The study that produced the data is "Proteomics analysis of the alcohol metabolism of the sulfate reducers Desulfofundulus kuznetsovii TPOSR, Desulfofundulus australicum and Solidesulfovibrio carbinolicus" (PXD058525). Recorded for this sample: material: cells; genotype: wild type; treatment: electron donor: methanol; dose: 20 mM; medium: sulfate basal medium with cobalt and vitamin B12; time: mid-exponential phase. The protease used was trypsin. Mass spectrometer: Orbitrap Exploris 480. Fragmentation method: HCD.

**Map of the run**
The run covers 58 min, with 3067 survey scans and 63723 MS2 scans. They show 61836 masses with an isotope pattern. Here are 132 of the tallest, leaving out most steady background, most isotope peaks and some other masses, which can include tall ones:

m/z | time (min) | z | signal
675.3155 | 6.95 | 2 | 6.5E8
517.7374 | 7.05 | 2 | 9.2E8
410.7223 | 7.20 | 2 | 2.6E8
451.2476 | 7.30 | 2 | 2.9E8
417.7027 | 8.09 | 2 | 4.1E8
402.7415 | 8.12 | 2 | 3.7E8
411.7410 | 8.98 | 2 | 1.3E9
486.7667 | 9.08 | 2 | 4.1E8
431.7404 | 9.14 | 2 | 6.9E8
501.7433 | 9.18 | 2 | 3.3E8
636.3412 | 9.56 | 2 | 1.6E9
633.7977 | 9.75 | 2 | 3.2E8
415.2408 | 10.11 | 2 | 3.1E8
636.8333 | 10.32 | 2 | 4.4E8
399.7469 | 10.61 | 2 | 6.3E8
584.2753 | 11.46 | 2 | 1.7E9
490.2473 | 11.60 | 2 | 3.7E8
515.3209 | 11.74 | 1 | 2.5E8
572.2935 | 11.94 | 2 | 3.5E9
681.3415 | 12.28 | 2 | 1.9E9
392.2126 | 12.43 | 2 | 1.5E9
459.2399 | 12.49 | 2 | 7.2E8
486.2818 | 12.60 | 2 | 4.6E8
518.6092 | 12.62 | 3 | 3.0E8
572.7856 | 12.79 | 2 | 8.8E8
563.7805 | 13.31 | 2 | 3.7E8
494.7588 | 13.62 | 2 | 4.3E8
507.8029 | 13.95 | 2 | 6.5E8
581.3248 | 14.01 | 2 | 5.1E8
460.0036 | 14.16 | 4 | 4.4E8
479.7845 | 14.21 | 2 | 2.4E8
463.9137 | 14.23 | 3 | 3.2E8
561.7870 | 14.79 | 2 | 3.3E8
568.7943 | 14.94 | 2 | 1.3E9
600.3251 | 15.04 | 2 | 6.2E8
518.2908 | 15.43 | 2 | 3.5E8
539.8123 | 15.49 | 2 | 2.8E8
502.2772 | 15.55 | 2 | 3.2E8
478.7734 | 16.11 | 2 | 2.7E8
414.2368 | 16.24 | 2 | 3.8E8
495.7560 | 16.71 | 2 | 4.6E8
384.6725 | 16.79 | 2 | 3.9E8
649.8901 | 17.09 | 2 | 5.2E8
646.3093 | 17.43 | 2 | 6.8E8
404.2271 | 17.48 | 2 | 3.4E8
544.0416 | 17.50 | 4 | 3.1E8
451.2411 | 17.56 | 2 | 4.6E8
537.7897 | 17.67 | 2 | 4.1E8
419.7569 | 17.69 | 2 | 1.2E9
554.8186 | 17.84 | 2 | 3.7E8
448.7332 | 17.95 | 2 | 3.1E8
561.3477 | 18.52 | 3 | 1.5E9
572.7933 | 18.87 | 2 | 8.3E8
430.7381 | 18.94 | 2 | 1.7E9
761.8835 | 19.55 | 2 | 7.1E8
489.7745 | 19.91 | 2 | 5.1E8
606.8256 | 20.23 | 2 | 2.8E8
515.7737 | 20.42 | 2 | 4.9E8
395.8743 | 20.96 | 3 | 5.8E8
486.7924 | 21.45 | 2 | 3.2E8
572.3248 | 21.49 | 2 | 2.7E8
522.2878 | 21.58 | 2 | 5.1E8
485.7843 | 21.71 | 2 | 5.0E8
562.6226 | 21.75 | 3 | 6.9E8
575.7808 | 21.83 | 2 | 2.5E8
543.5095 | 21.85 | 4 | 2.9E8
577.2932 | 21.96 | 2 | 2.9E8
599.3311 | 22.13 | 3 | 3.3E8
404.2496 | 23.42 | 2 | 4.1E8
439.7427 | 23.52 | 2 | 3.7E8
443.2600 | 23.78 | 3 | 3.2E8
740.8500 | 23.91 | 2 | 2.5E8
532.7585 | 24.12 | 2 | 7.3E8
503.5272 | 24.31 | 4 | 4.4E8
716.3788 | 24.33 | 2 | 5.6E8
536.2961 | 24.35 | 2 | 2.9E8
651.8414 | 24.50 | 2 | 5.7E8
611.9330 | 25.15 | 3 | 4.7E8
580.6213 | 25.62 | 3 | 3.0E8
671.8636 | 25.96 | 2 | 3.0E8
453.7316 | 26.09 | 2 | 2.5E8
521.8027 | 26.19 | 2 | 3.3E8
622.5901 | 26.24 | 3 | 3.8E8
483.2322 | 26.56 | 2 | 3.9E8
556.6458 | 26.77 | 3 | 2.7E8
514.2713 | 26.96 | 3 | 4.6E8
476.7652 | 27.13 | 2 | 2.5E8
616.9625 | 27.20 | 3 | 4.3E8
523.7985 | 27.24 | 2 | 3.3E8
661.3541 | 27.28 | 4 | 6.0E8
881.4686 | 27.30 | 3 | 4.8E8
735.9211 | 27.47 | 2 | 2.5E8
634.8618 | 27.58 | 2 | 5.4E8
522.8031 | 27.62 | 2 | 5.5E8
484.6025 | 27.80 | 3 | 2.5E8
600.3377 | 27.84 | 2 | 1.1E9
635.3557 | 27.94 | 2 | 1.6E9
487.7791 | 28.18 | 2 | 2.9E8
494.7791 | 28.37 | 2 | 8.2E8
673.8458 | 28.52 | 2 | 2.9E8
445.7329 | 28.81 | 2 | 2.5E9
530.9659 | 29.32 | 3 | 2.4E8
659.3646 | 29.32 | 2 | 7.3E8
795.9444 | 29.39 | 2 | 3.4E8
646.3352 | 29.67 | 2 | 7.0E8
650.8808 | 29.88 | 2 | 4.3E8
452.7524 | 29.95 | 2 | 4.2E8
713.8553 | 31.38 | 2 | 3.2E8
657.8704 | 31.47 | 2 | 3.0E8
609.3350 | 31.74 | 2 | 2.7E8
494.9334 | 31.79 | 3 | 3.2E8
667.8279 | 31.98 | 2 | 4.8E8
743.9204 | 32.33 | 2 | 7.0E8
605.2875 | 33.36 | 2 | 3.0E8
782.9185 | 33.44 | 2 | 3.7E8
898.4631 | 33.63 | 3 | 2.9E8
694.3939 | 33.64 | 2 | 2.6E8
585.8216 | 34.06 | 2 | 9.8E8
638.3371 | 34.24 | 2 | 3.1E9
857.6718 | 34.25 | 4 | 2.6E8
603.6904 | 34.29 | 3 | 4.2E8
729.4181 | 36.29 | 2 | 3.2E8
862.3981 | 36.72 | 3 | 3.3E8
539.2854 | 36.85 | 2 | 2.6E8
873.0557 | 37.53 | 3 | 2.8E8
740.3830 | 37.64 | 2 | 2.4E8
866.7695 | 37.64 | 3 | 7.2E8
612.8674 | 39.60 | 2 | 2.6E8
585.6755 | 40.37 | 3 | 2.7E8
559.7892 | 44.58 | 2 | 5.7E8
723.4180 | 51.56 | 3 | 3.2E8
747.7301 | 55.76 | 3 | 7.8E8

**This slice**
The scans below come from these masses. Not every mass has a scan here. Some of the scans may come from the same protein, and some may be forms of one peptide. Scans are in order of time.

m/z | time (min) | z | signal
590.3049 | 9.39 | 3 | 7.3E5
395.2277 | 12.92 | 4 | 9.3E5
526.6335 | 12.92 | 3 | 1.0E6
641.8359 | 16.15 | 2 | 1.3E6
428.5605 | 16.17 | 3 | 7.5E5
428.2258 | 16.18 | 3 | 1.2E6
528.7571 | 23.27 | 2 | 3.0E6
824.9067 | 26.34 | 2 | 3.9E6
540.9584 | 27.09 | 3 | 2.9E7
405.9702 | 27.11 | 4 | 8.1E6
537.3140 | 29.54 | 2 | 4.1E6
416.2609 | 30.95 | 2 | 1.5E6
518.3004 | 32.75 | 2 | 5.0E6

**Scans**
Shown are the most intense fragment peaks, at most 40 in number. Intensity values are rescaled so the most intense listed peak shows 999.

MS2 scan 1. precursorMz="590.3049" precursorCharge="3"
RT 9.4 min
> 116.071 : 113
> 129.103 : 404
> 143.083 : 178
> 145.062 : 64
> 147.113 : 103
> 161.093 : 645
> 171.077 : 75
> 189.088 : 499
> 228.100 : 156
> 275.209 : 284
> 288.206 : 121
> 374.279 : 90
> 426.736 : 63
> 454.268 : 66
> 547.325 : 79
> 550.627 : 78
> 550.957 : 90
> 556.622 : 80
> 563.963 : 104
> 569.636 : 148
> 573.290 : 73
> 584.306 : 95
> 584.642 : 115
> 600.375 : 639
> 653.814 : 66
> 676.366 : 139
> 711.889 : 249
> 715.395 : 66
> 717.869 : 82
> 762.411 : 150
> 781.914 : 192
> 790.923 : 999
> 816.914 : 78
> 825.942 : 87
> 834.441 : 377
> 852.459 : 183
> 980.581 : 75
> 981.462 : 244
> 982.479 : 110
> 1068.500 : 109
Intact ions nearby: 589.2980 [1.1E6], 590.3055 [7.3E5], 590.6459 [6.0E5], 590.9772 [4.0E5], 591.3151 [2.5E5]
Peptide call: TSGTAEELKHDPEVKK
Est. probability: 0.90
Protein: ABC transporter ATP-binding protein (C3Y92_15005, A0A4P6HP46, Solidesulfovibrio carbinolicus)
Fragment matches: 129.10 is y1-H2O; 145.06 is internal SG; 147.11 is y1; 161.09 is a2; 171.08 is b2-H2O; 189.09 is b2; 228.10 is b3-H2O; 275.21 is y2; 374.28 is y3; 426.74 is y7 2+; 454.27 is internal PEVK; 547.33 is y9 2+; 584.31 is precursor-H2O 3+; 584.64 is precursor-NH3 3+; 600.38 is y5; 676.37 is y11 2+; 711.89 is y12 2+; 715.40 is y6; 762.41 is y13 2+; 781.91 is y14-H2O 2+; 790.92 is y14 2+; 834.44 is y15 2+; 852.46 is y7

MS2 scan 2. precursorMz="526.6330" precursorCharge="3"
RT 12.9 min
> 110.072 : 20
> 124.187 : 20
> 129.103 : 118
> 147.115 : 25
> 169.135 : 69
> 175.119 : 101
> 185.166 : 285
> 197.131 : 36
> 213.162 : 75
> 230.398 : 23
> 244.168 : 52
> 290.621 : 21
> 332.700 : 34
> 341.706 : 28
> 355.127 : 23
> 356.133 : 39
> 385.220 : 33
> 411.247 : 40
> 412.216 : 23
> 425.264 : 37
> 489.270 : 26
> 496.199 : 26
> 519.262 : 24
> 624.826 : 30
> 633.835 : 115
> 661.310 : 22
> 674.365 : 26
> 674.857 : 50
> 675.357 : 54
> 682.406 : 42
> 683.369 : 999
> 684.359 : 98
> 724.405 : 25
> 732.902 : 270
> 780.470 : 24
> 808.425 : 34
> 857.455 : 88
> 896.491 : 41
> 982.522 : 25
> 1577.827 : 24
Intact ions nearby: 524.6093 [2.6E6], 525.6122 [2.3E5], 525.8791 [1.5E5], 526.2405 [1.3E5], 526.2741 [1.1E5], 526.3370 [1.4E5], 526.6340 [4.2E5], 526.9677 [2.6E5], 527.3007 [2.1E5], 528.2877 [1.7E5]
Peptide call: LVVERPSDEKLHR
Est. probability: 0.99
Protein: Large ribosomal subunit protein uL6 (rplF, A0A1M4YZX7, Desulfofundulus australicus)
Fragment matches: 110.07 is imm. H; 175.12 is y1; 185.17 is a2; 213.16 is b2; 332.70 is y5-H2O 2+; 341.71 is y5 2+; 385.22 is internal VER; 425.26 is y3; 624.83 is y10-H2O 2+; 633.84 is y10 2+; 674.37 is y11-H2O 2+; 674.86 is y11-NH3 2+; 675.36 is y11-NH3 2+ iso1; 682.41 is y5; 683.37 is y11 2+; 732.90 is y12 2+; 896.49 is b8

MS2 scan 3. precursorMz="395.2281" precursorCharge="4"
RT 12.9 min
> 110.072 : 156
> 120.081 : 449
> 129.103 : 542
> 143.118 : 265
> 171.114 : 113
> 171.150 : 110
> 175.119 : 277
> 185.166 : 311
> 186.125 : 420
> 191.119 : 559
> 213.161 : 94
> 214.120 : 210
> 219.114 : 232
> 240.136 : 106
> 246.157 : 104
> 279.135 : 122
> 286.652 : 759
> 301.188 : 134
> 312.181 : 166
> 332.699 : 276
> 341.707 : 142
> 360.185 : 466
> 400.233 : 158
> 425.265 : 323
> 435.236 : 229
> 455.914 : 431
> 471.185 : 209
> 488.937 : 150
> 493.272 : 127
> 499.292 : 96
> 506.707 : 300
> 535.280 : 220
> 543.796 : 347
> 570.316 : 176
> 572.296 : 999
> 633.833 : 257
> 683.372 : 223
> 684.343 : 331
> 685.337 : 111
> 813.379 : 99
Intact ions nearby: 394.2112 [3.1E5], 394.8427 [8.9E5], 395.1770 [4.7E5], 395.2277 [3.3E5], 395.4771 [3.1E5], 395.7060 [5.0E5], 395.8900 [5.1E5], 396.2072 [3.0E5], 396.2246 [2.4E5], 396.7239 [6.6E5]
Same neutral mass as scan 2, at another charge and at about the same time. Shared peaks include that scan's b2, y1, y3, y5 2+, y10 2+ and y11 2+.
Peptide call: LVVERPSDEKLHR
Est. probability: 0.99
Protein: Large ribosomal subunit protein uL6 (rplF, A0A1M4YZX7, Desulfofundulus australicus)
Fragment matches: 110.07 is imm. H; 175.12 is y1; 185.17 is a2; 213.16 is b2; 312.18 is y2; 332.70 is y5-H2O 2+; 341.71 is y5 2+; 425.27 is y3; 455.91 is y11 3+; 488.94 is y12 3+; 633.83 is y10 2+; 683.37 is y11 2+

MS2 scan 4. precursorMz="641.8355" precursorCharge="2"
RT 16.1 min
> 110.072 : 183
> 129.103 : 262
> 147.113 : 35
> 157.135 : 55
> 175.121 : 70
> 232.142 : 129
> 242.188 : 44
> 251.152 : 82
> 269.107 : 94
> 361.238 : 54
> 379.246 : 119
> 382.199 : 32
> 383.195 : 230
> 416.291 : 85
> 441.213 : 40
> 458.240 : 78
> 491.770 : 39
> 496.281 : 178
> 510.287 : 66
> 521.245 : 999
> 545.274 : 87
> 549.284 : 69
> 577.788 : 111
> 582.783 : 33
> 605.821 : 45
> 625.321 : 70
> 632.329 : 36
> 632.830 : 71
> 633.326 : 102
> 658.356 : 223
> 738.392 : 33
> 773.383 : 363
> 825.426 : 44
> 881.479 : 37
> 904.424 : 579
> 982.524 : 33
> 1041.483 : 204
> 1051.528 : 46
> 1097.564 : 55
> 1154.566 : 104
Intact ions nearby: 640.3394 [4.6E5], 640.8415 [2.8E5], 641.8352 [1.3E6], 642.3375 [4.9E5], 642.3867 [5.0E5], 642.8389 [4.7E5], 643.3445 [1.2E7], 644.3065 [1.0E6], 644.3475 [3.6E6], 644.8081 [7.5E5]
Peptide call: KLHMDLSPEGR
Est. probability: 0.99
Protein: ABC transporter ATP-binding protein (C3Y92_15005, A0A4P6HP46, Solidesulfovibrio carbinolicus)
Fragment matches: 110.07 is imm. H; 175.12 is y1; 232.14 is y2; 242.19 is b2; 251.15 is internal LH; 269.11 is internal HM; 361.24 is b3-H2O; 379.25 is b3; 441.21 is y4-NH3; 458.24 is y4; 510.29 is b4; 521.25 is y9 2+; 545.27 is y5; 577.79 is y10 2+; 625.32 is b5; 632.83 is precursor-H2O 2+; 633.33 is precursor-NH3 2+; 658.36 is y6; 738.39 is b6; 773.38 is y7; 825.43 is b7; 904.42 is y8; 1041.48 is y9; 1051.53 is b9; 1154.57 is y10

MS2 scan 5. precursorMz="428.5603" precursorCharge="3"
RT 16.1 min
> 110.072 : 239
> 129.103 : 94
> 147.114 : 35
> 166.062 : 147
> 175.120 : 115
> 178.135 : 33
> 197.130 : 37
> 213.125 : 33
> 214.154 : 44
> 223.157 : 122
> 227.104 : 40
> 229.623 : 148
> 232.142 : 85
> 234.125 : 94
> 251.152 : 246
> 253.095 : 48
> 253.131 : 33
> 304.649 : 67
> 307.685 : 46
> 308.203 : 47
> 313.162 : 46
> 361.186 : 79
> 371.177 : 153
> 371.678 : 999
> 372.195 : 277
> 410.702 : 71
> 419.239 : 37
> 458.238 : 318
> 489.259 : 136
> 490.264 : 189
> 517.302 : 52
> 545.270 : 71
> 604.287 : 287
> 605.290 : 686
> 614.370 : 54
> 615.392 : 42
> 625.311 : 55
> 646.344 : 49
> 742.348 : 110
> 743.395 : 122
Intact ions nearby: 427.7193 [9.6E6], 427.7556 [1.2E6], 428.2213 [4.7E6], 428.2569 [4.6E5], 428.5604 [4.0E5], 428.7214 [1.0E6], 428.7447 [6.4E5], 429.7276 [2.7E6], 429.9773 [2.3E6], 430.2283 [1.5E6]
Peptide call: KLHMDLSPEGR at M+1
Est. probability: 0.99
Protein: ABC transporter ATP-binding protein (C3Y92_15005, A0A4P6HP46, Solidesulfovibrio carbinolicus)
Fragment matches: 110.07 is imm. H; 175.12 is y1; 229.62 is y4 2+; 232.14 is y2; 304.65 is b5-NH3 2+; 313.16 is b5 2+; 361.19 is y3; 458.24 is y4; 545.27 is y5; 625.31 is b5

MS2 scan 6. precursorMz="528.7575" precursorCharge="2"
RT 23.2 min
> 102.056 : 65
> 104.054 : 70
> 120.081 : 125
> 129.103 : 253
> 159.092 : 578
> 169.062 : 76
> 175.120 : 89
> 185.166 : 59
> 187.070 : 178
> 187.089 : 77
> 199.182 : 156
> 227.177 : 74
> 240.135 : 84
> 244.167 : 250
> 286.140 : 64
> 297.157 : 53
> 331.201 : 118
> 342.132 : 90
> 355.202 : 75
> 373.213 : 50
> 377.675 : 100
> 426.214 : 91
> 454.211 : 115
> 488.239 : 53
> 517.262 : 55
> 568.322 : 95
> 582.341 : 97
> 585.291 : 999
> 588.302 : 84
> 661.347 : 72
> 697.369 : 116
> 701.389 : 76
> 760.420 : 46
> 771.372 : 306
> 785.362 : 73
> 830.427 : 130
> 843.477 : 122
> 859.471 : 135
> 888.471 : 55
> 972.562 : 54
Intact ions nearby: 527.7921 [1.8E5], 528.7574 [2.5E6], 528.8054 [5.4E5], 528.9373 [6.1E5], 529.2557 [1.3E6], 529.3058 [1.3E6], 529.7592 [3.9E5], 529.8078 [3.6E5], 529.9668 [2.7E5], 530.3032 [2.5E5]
Peptide call: EGVWPDEPK
Est. probability: 0.99
Protein: glycine dehydrogenase (aminomethyl-transferring) (C3Y92_06230, A0A4P6HNV1, Solidesulfovibrio carbinolicus)
Fragment matches: 102.06 is a1; 129.10 is y1-H2O; 159.09 is imm. W; 169.06 is b2-H2O; 187.07 is b2; 244.17 is y2; 286.14 is b3; 342.13 is internal PDE; 355.20 is y3-H2O; 373.21 is y3; 377.68 is y6-NH3 2+; 454.21 is b4-H2O; 488.24 is y4; 585.29 is y5; 771.37 is y6

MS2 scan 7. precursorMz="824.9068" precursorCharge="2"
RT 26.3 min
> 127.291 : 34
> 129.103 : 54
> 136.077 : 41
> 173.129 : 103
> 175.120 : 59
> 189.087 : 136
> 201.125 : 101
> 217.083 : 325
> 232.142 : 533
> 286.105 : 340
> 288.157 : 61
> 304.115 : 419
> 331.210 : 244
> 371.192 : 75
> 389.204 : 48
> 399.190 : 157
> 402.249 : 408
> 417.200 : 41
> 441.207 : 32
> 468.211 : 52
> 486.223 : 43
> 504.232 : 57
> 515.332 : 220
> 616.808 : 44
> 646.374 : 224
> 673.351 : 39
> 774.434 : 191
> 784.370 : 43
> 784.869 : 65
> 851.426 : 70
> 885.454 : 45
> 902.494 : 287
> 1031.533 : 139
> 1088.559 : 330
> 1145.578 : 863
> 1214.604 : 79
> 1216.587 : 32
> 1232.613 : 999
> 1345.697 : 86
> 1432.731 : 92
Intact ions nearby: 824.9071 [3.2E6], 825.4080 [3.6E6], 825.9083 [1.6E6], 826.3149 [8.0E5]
Peptide call: SESLSGGEQQMLAVGR
Est. probability: 0.99
Protein: ABC transporter ATP-binding protein (C3Y92_15005, A0A4P6HP46, Solidesulfovibrio carbinolicus)
Fragment matches: 173.13 is internal SL-CO; 175.12 is y1; 189.09 is a2; 201.13 is internal SL; 217.08 is b2; 232.14 is y2; 286.11 is b3-H2O; 288.16 is internal SLS; 304.12 is b3; 331.21 is y3; 389.20 is a4; 399.19 is b4-H2O; 402.25 is y4; 417.20 is b4; 486.22 is b5-H2O; 504.23 is b5; 515.33 is y5; 616.81 is y12 2+; 646.37 is y6; 673.35 is y13 2+; 774.43 is y7; 902.49 is y8; 1031.53 is y9; 1088.56 is y10; 1145.58 is y11; 1214.60 is y12-H2O; 1232.61 is y12; 1345.70 is y13; 1432.73 is y14

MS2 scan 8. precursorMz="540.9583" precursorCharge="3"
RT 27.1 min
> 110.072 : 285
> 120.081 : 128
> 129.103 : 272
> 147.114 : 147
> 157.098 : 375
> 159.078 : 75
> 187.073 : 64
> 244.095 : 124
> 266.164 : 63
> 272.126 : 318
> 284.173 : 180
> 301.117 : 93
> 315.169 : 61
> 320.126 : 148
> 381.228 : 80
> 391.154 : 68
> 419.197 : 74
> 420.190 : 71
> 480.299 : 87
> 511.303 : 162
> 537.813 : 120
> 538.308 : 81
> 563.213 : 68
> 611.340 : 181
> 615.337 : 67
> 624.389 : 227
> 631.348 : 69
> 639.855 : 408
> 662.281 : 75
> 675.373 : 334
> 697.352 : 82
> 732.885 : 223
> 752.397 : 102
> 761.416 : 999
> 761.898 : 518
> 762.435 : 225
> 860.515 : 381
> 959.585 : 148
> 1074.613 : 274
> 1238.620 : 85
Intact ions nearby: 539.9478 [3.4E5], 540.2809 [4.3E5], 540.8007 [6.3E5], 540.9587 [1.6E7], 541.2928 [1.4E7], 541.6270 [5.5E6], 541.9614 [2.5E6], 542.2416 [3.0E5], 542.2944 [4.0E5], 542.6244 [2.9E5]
Peptide call: VGDAGFDVVHLNLHK
Est. probability: 0.99
Protein: glycine dehydrogenase (aminomethyl-transferring) (C3Y92_06230, A0A4P6HNV1, Solidesulfovibrio carbinolicus)
Fragment matches: 110.07 is imm. H; 120.08 is imm. F; 129.10 is a2; 147.11 is y1; 157.10 is b2; 159.08 is internal DA-CO; 187.07 is internal DA; 244.10 is internal GDA; 266.16 is y2-H2O; 272.13 is b3; 284.17 is y2; 301.12 is internal GDAG; 320.13 is internal GFD; 381.23 is y6 2+; 419.20 is internal GFDV; 480.30 is y8 2+; 511.30 is y4; 537.81 is y9 2+; 611.34 is y10 2+; 624.39 is y5; 631.35 is y11-NH3 2+; 639.86 is y11 2+; 662.28 is b7; 675.37 is y12 2+; 732.89 is y13 2+; 752.40 is y14-H2O 2+; 860.52 is y7; 959.59 is y8; 1074.61 is y9

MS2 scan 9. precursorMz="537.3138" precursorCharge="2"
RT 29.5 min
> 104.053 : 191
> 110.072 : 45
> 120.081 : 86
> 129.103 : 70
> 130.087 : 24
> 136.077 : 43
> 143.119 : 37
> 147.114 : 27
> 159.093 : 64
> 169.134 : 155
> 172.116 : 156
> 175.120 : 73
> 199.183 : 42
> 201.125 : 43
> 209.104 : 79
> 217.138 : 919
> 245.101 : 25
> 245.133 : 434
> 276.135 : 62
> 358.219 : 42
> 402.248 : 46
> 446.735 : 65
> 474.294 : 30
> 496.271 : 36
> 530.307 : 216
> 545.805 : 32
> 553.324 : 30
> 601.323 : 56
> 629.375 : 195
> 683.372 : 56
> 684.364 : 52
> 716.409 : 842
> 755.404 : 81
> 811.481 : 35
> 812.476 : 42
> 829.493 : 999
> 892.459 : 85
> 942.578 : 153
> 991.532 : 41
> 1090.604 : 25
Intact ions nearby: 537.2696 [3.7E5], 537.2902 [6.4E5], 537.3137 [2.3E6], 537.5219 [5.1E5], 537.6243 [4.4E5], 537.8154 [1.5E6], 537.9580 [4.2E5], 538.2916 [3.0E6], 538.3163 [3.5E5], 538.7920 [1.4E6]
Peptide call: MLLSVQNLR
Est. probability: 0.99
Protein: ABC transporter ATP-binding protein (C3Y92_15005, A0A4P6HP46, Solidesulfovibrio carbinolicus)
Fragment matches: 104.05 is imm. M; 175.12 is y1; 201.13 is internal LS; 217.14 is a2; 245.13 is b2; 358.22 is b3; 402.25 is y3; 530.31 is y4; 629.38 is y5; 716.41 is y6; 811.48 is y7-H2O; 829.49 is y7; 942.58 is y8
Probably mixed in: LMFQVVHAMHLAGR, 3+, precursor 537.29. Ions: 553.32 is y5; 684.36 is y6; 755.40 is y7; 892.46 is y8; 991.53 is y9; 1090.60 is y10

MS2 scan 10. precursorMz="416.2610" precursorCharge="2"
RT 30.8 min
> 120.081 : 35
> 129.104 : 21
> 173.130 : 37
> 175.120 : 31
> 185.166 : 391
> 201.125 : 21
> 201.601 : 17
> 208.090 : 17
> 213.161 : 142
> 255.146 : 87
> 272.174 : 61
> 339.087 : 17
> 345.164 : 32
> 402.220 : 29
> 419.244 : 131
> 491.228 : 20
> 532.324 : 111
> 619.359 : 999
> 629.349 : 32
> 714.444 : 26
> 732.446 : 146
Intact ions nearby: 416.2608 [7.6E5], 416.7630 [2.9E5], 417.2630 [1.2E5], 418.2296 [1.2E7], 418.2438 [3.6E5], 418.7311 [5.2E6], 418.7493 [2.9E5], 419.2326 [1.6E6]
Peptide call: VLSLFPR
Est. probability: 0.99
Protein: ABC transporter ATP-binding protein (C3Y92_15005, A0A4P6HP46, Solidesulfovibrio carbinolicus)
Fragment matches: 120.08 is imm. F; 173.13 is internal LS-CO; 175.12 is y1; 185.17 is a2; 201.13 is internal LS; 213.16 is b2; 255.15 is y2-NH3; 272.17 is y2; 402.22 is y3-NH3; 419.24 is y3; 532.32 is y4; 619.36 is y5; 732.45 is y6

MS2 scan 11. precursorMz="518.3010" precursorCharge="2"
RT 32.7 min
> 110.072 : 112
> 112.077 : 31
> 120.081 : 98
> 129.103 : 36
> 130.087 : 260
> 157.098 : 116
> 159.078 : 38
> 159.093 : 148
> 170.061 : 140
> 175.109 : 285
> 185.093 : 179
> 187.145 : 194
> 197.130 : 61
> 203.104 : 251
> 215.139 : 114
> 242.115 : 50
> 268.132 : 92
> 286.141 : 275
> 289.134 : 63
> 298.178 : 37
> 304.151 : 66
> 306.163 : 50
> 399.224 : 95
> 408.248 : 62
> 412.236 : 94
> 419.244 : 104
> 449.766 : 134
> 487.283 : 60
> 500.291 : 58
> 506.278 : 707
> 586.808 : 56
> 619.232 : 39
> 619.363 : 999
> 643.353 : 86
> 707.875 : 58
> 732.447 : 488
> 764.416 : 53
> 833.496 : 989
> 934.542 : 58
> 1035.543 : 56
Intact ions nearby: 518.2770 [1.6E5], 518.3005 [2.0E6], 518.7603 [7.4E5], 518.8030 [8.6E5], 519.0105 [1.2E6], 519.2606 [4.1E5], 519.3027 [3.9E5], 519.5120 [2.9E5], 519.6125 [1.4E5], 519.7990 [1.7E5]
Peptide call: TTTLLSIMR
Est. probability: 0.99
Protein: ABC transporter ATP-binding protein (C3Y92_15005, A0A4P6HP46, Solidesulfovibrio carbinolicus)
Fragment matches: 175.11 is a2; 185.09 is b2-H2O; 187.15 is internal TL-CO; 197.13 is internal TL-H2O; 203.10 is b2; 215.14 is internal TL; 286.14 is b3-H2O; 289.13 is y2-NH3; 304.15 is b3; 306.16 is y2; 399.22 is b4-H2O; 408.25 is y7-H2O 2+; 419.24 is y3; 506.28 is y4; 619.36 is y5; 732.45 is y6; 833.50 is y7; 934.54 is y8

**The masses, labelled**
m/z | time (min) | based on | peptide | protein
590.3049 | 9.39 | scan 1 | TSGTAEELKHDPEVKK | ABC transporter ATP-binding protein (A0A4P6HP46)
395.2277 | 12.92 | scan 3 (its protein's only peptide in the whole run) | LVVERPSDEKLHR | rplF (rests on one peptide)
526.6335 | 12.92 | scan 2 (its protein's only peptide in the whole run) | LVVERPSDEKLHR | rplF (rests on one peptide)
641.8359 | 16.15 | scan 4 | KLHMDLSPEGR | ABC transporter ATP-binding protein (A0A4P6HP46)
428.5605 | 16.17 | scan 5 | KLHMDLSPEGR at M+1 | ABC transporter ATP-binding protein (A0A4P6HP46)
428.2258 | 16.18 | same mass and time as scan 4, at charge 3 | KLHMDLSPEGR | ABC transporter ATP-binding protein (A0A4P6HP46)
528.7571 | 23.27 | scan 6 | EGVWPDEPK | glycine dehydrogenase (aminomethyl-transferring) (A0A4P6HNV1)
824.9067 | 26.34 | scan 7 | SESLSGGEQQMLAVGR | ABC transporter ATP-binding protein (A0A4P6HP46)
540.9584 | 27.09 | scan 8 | VGDAGFDVVHLNLHK | glycine dehydrogenase (aminomethyl-transferring) (A0A4P6HNV1)
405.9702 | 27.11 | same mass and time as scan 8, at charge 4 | VGDAGFDVVHLNLHK | glycine dehydrogenase (aminomethyl-transferring) (A0A4P6HNV1)
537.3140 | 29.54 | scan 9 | MLLSVQNLR | ABC transporter ATP-binding protein (A0A4P6HP46)
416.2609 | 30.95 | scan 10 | VLSLFPR | ABC transporter ATP-binding protein (A0A4P6HP46)
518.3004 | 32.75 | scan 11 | TTTLLSIMR | ABC transporter ATP-binding protein (A0A4P6HP46)

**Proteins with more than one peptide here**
- Scans 1, 4, 5, 7, 9, 10 and 11: 6 peptides of ABC transporter ATP-binding protein (C3Y92_15005, A0A4P6HP46, Solidesulfovibrio carbinolicus). These scans cover residues 1-9, 42-50, 82-92, 125-131, 140-155 and 222-237 of its 242 residues.
- Scans 6 and 8: 2 peptides of glycine dehydrogenase (aminomethyl-transferring) (C3Y92_06230, A0A4P6HNV1, Solidesulfovibrio carbinolicus). These scans cover residues 13-21 and 254-268 of its 482 residues.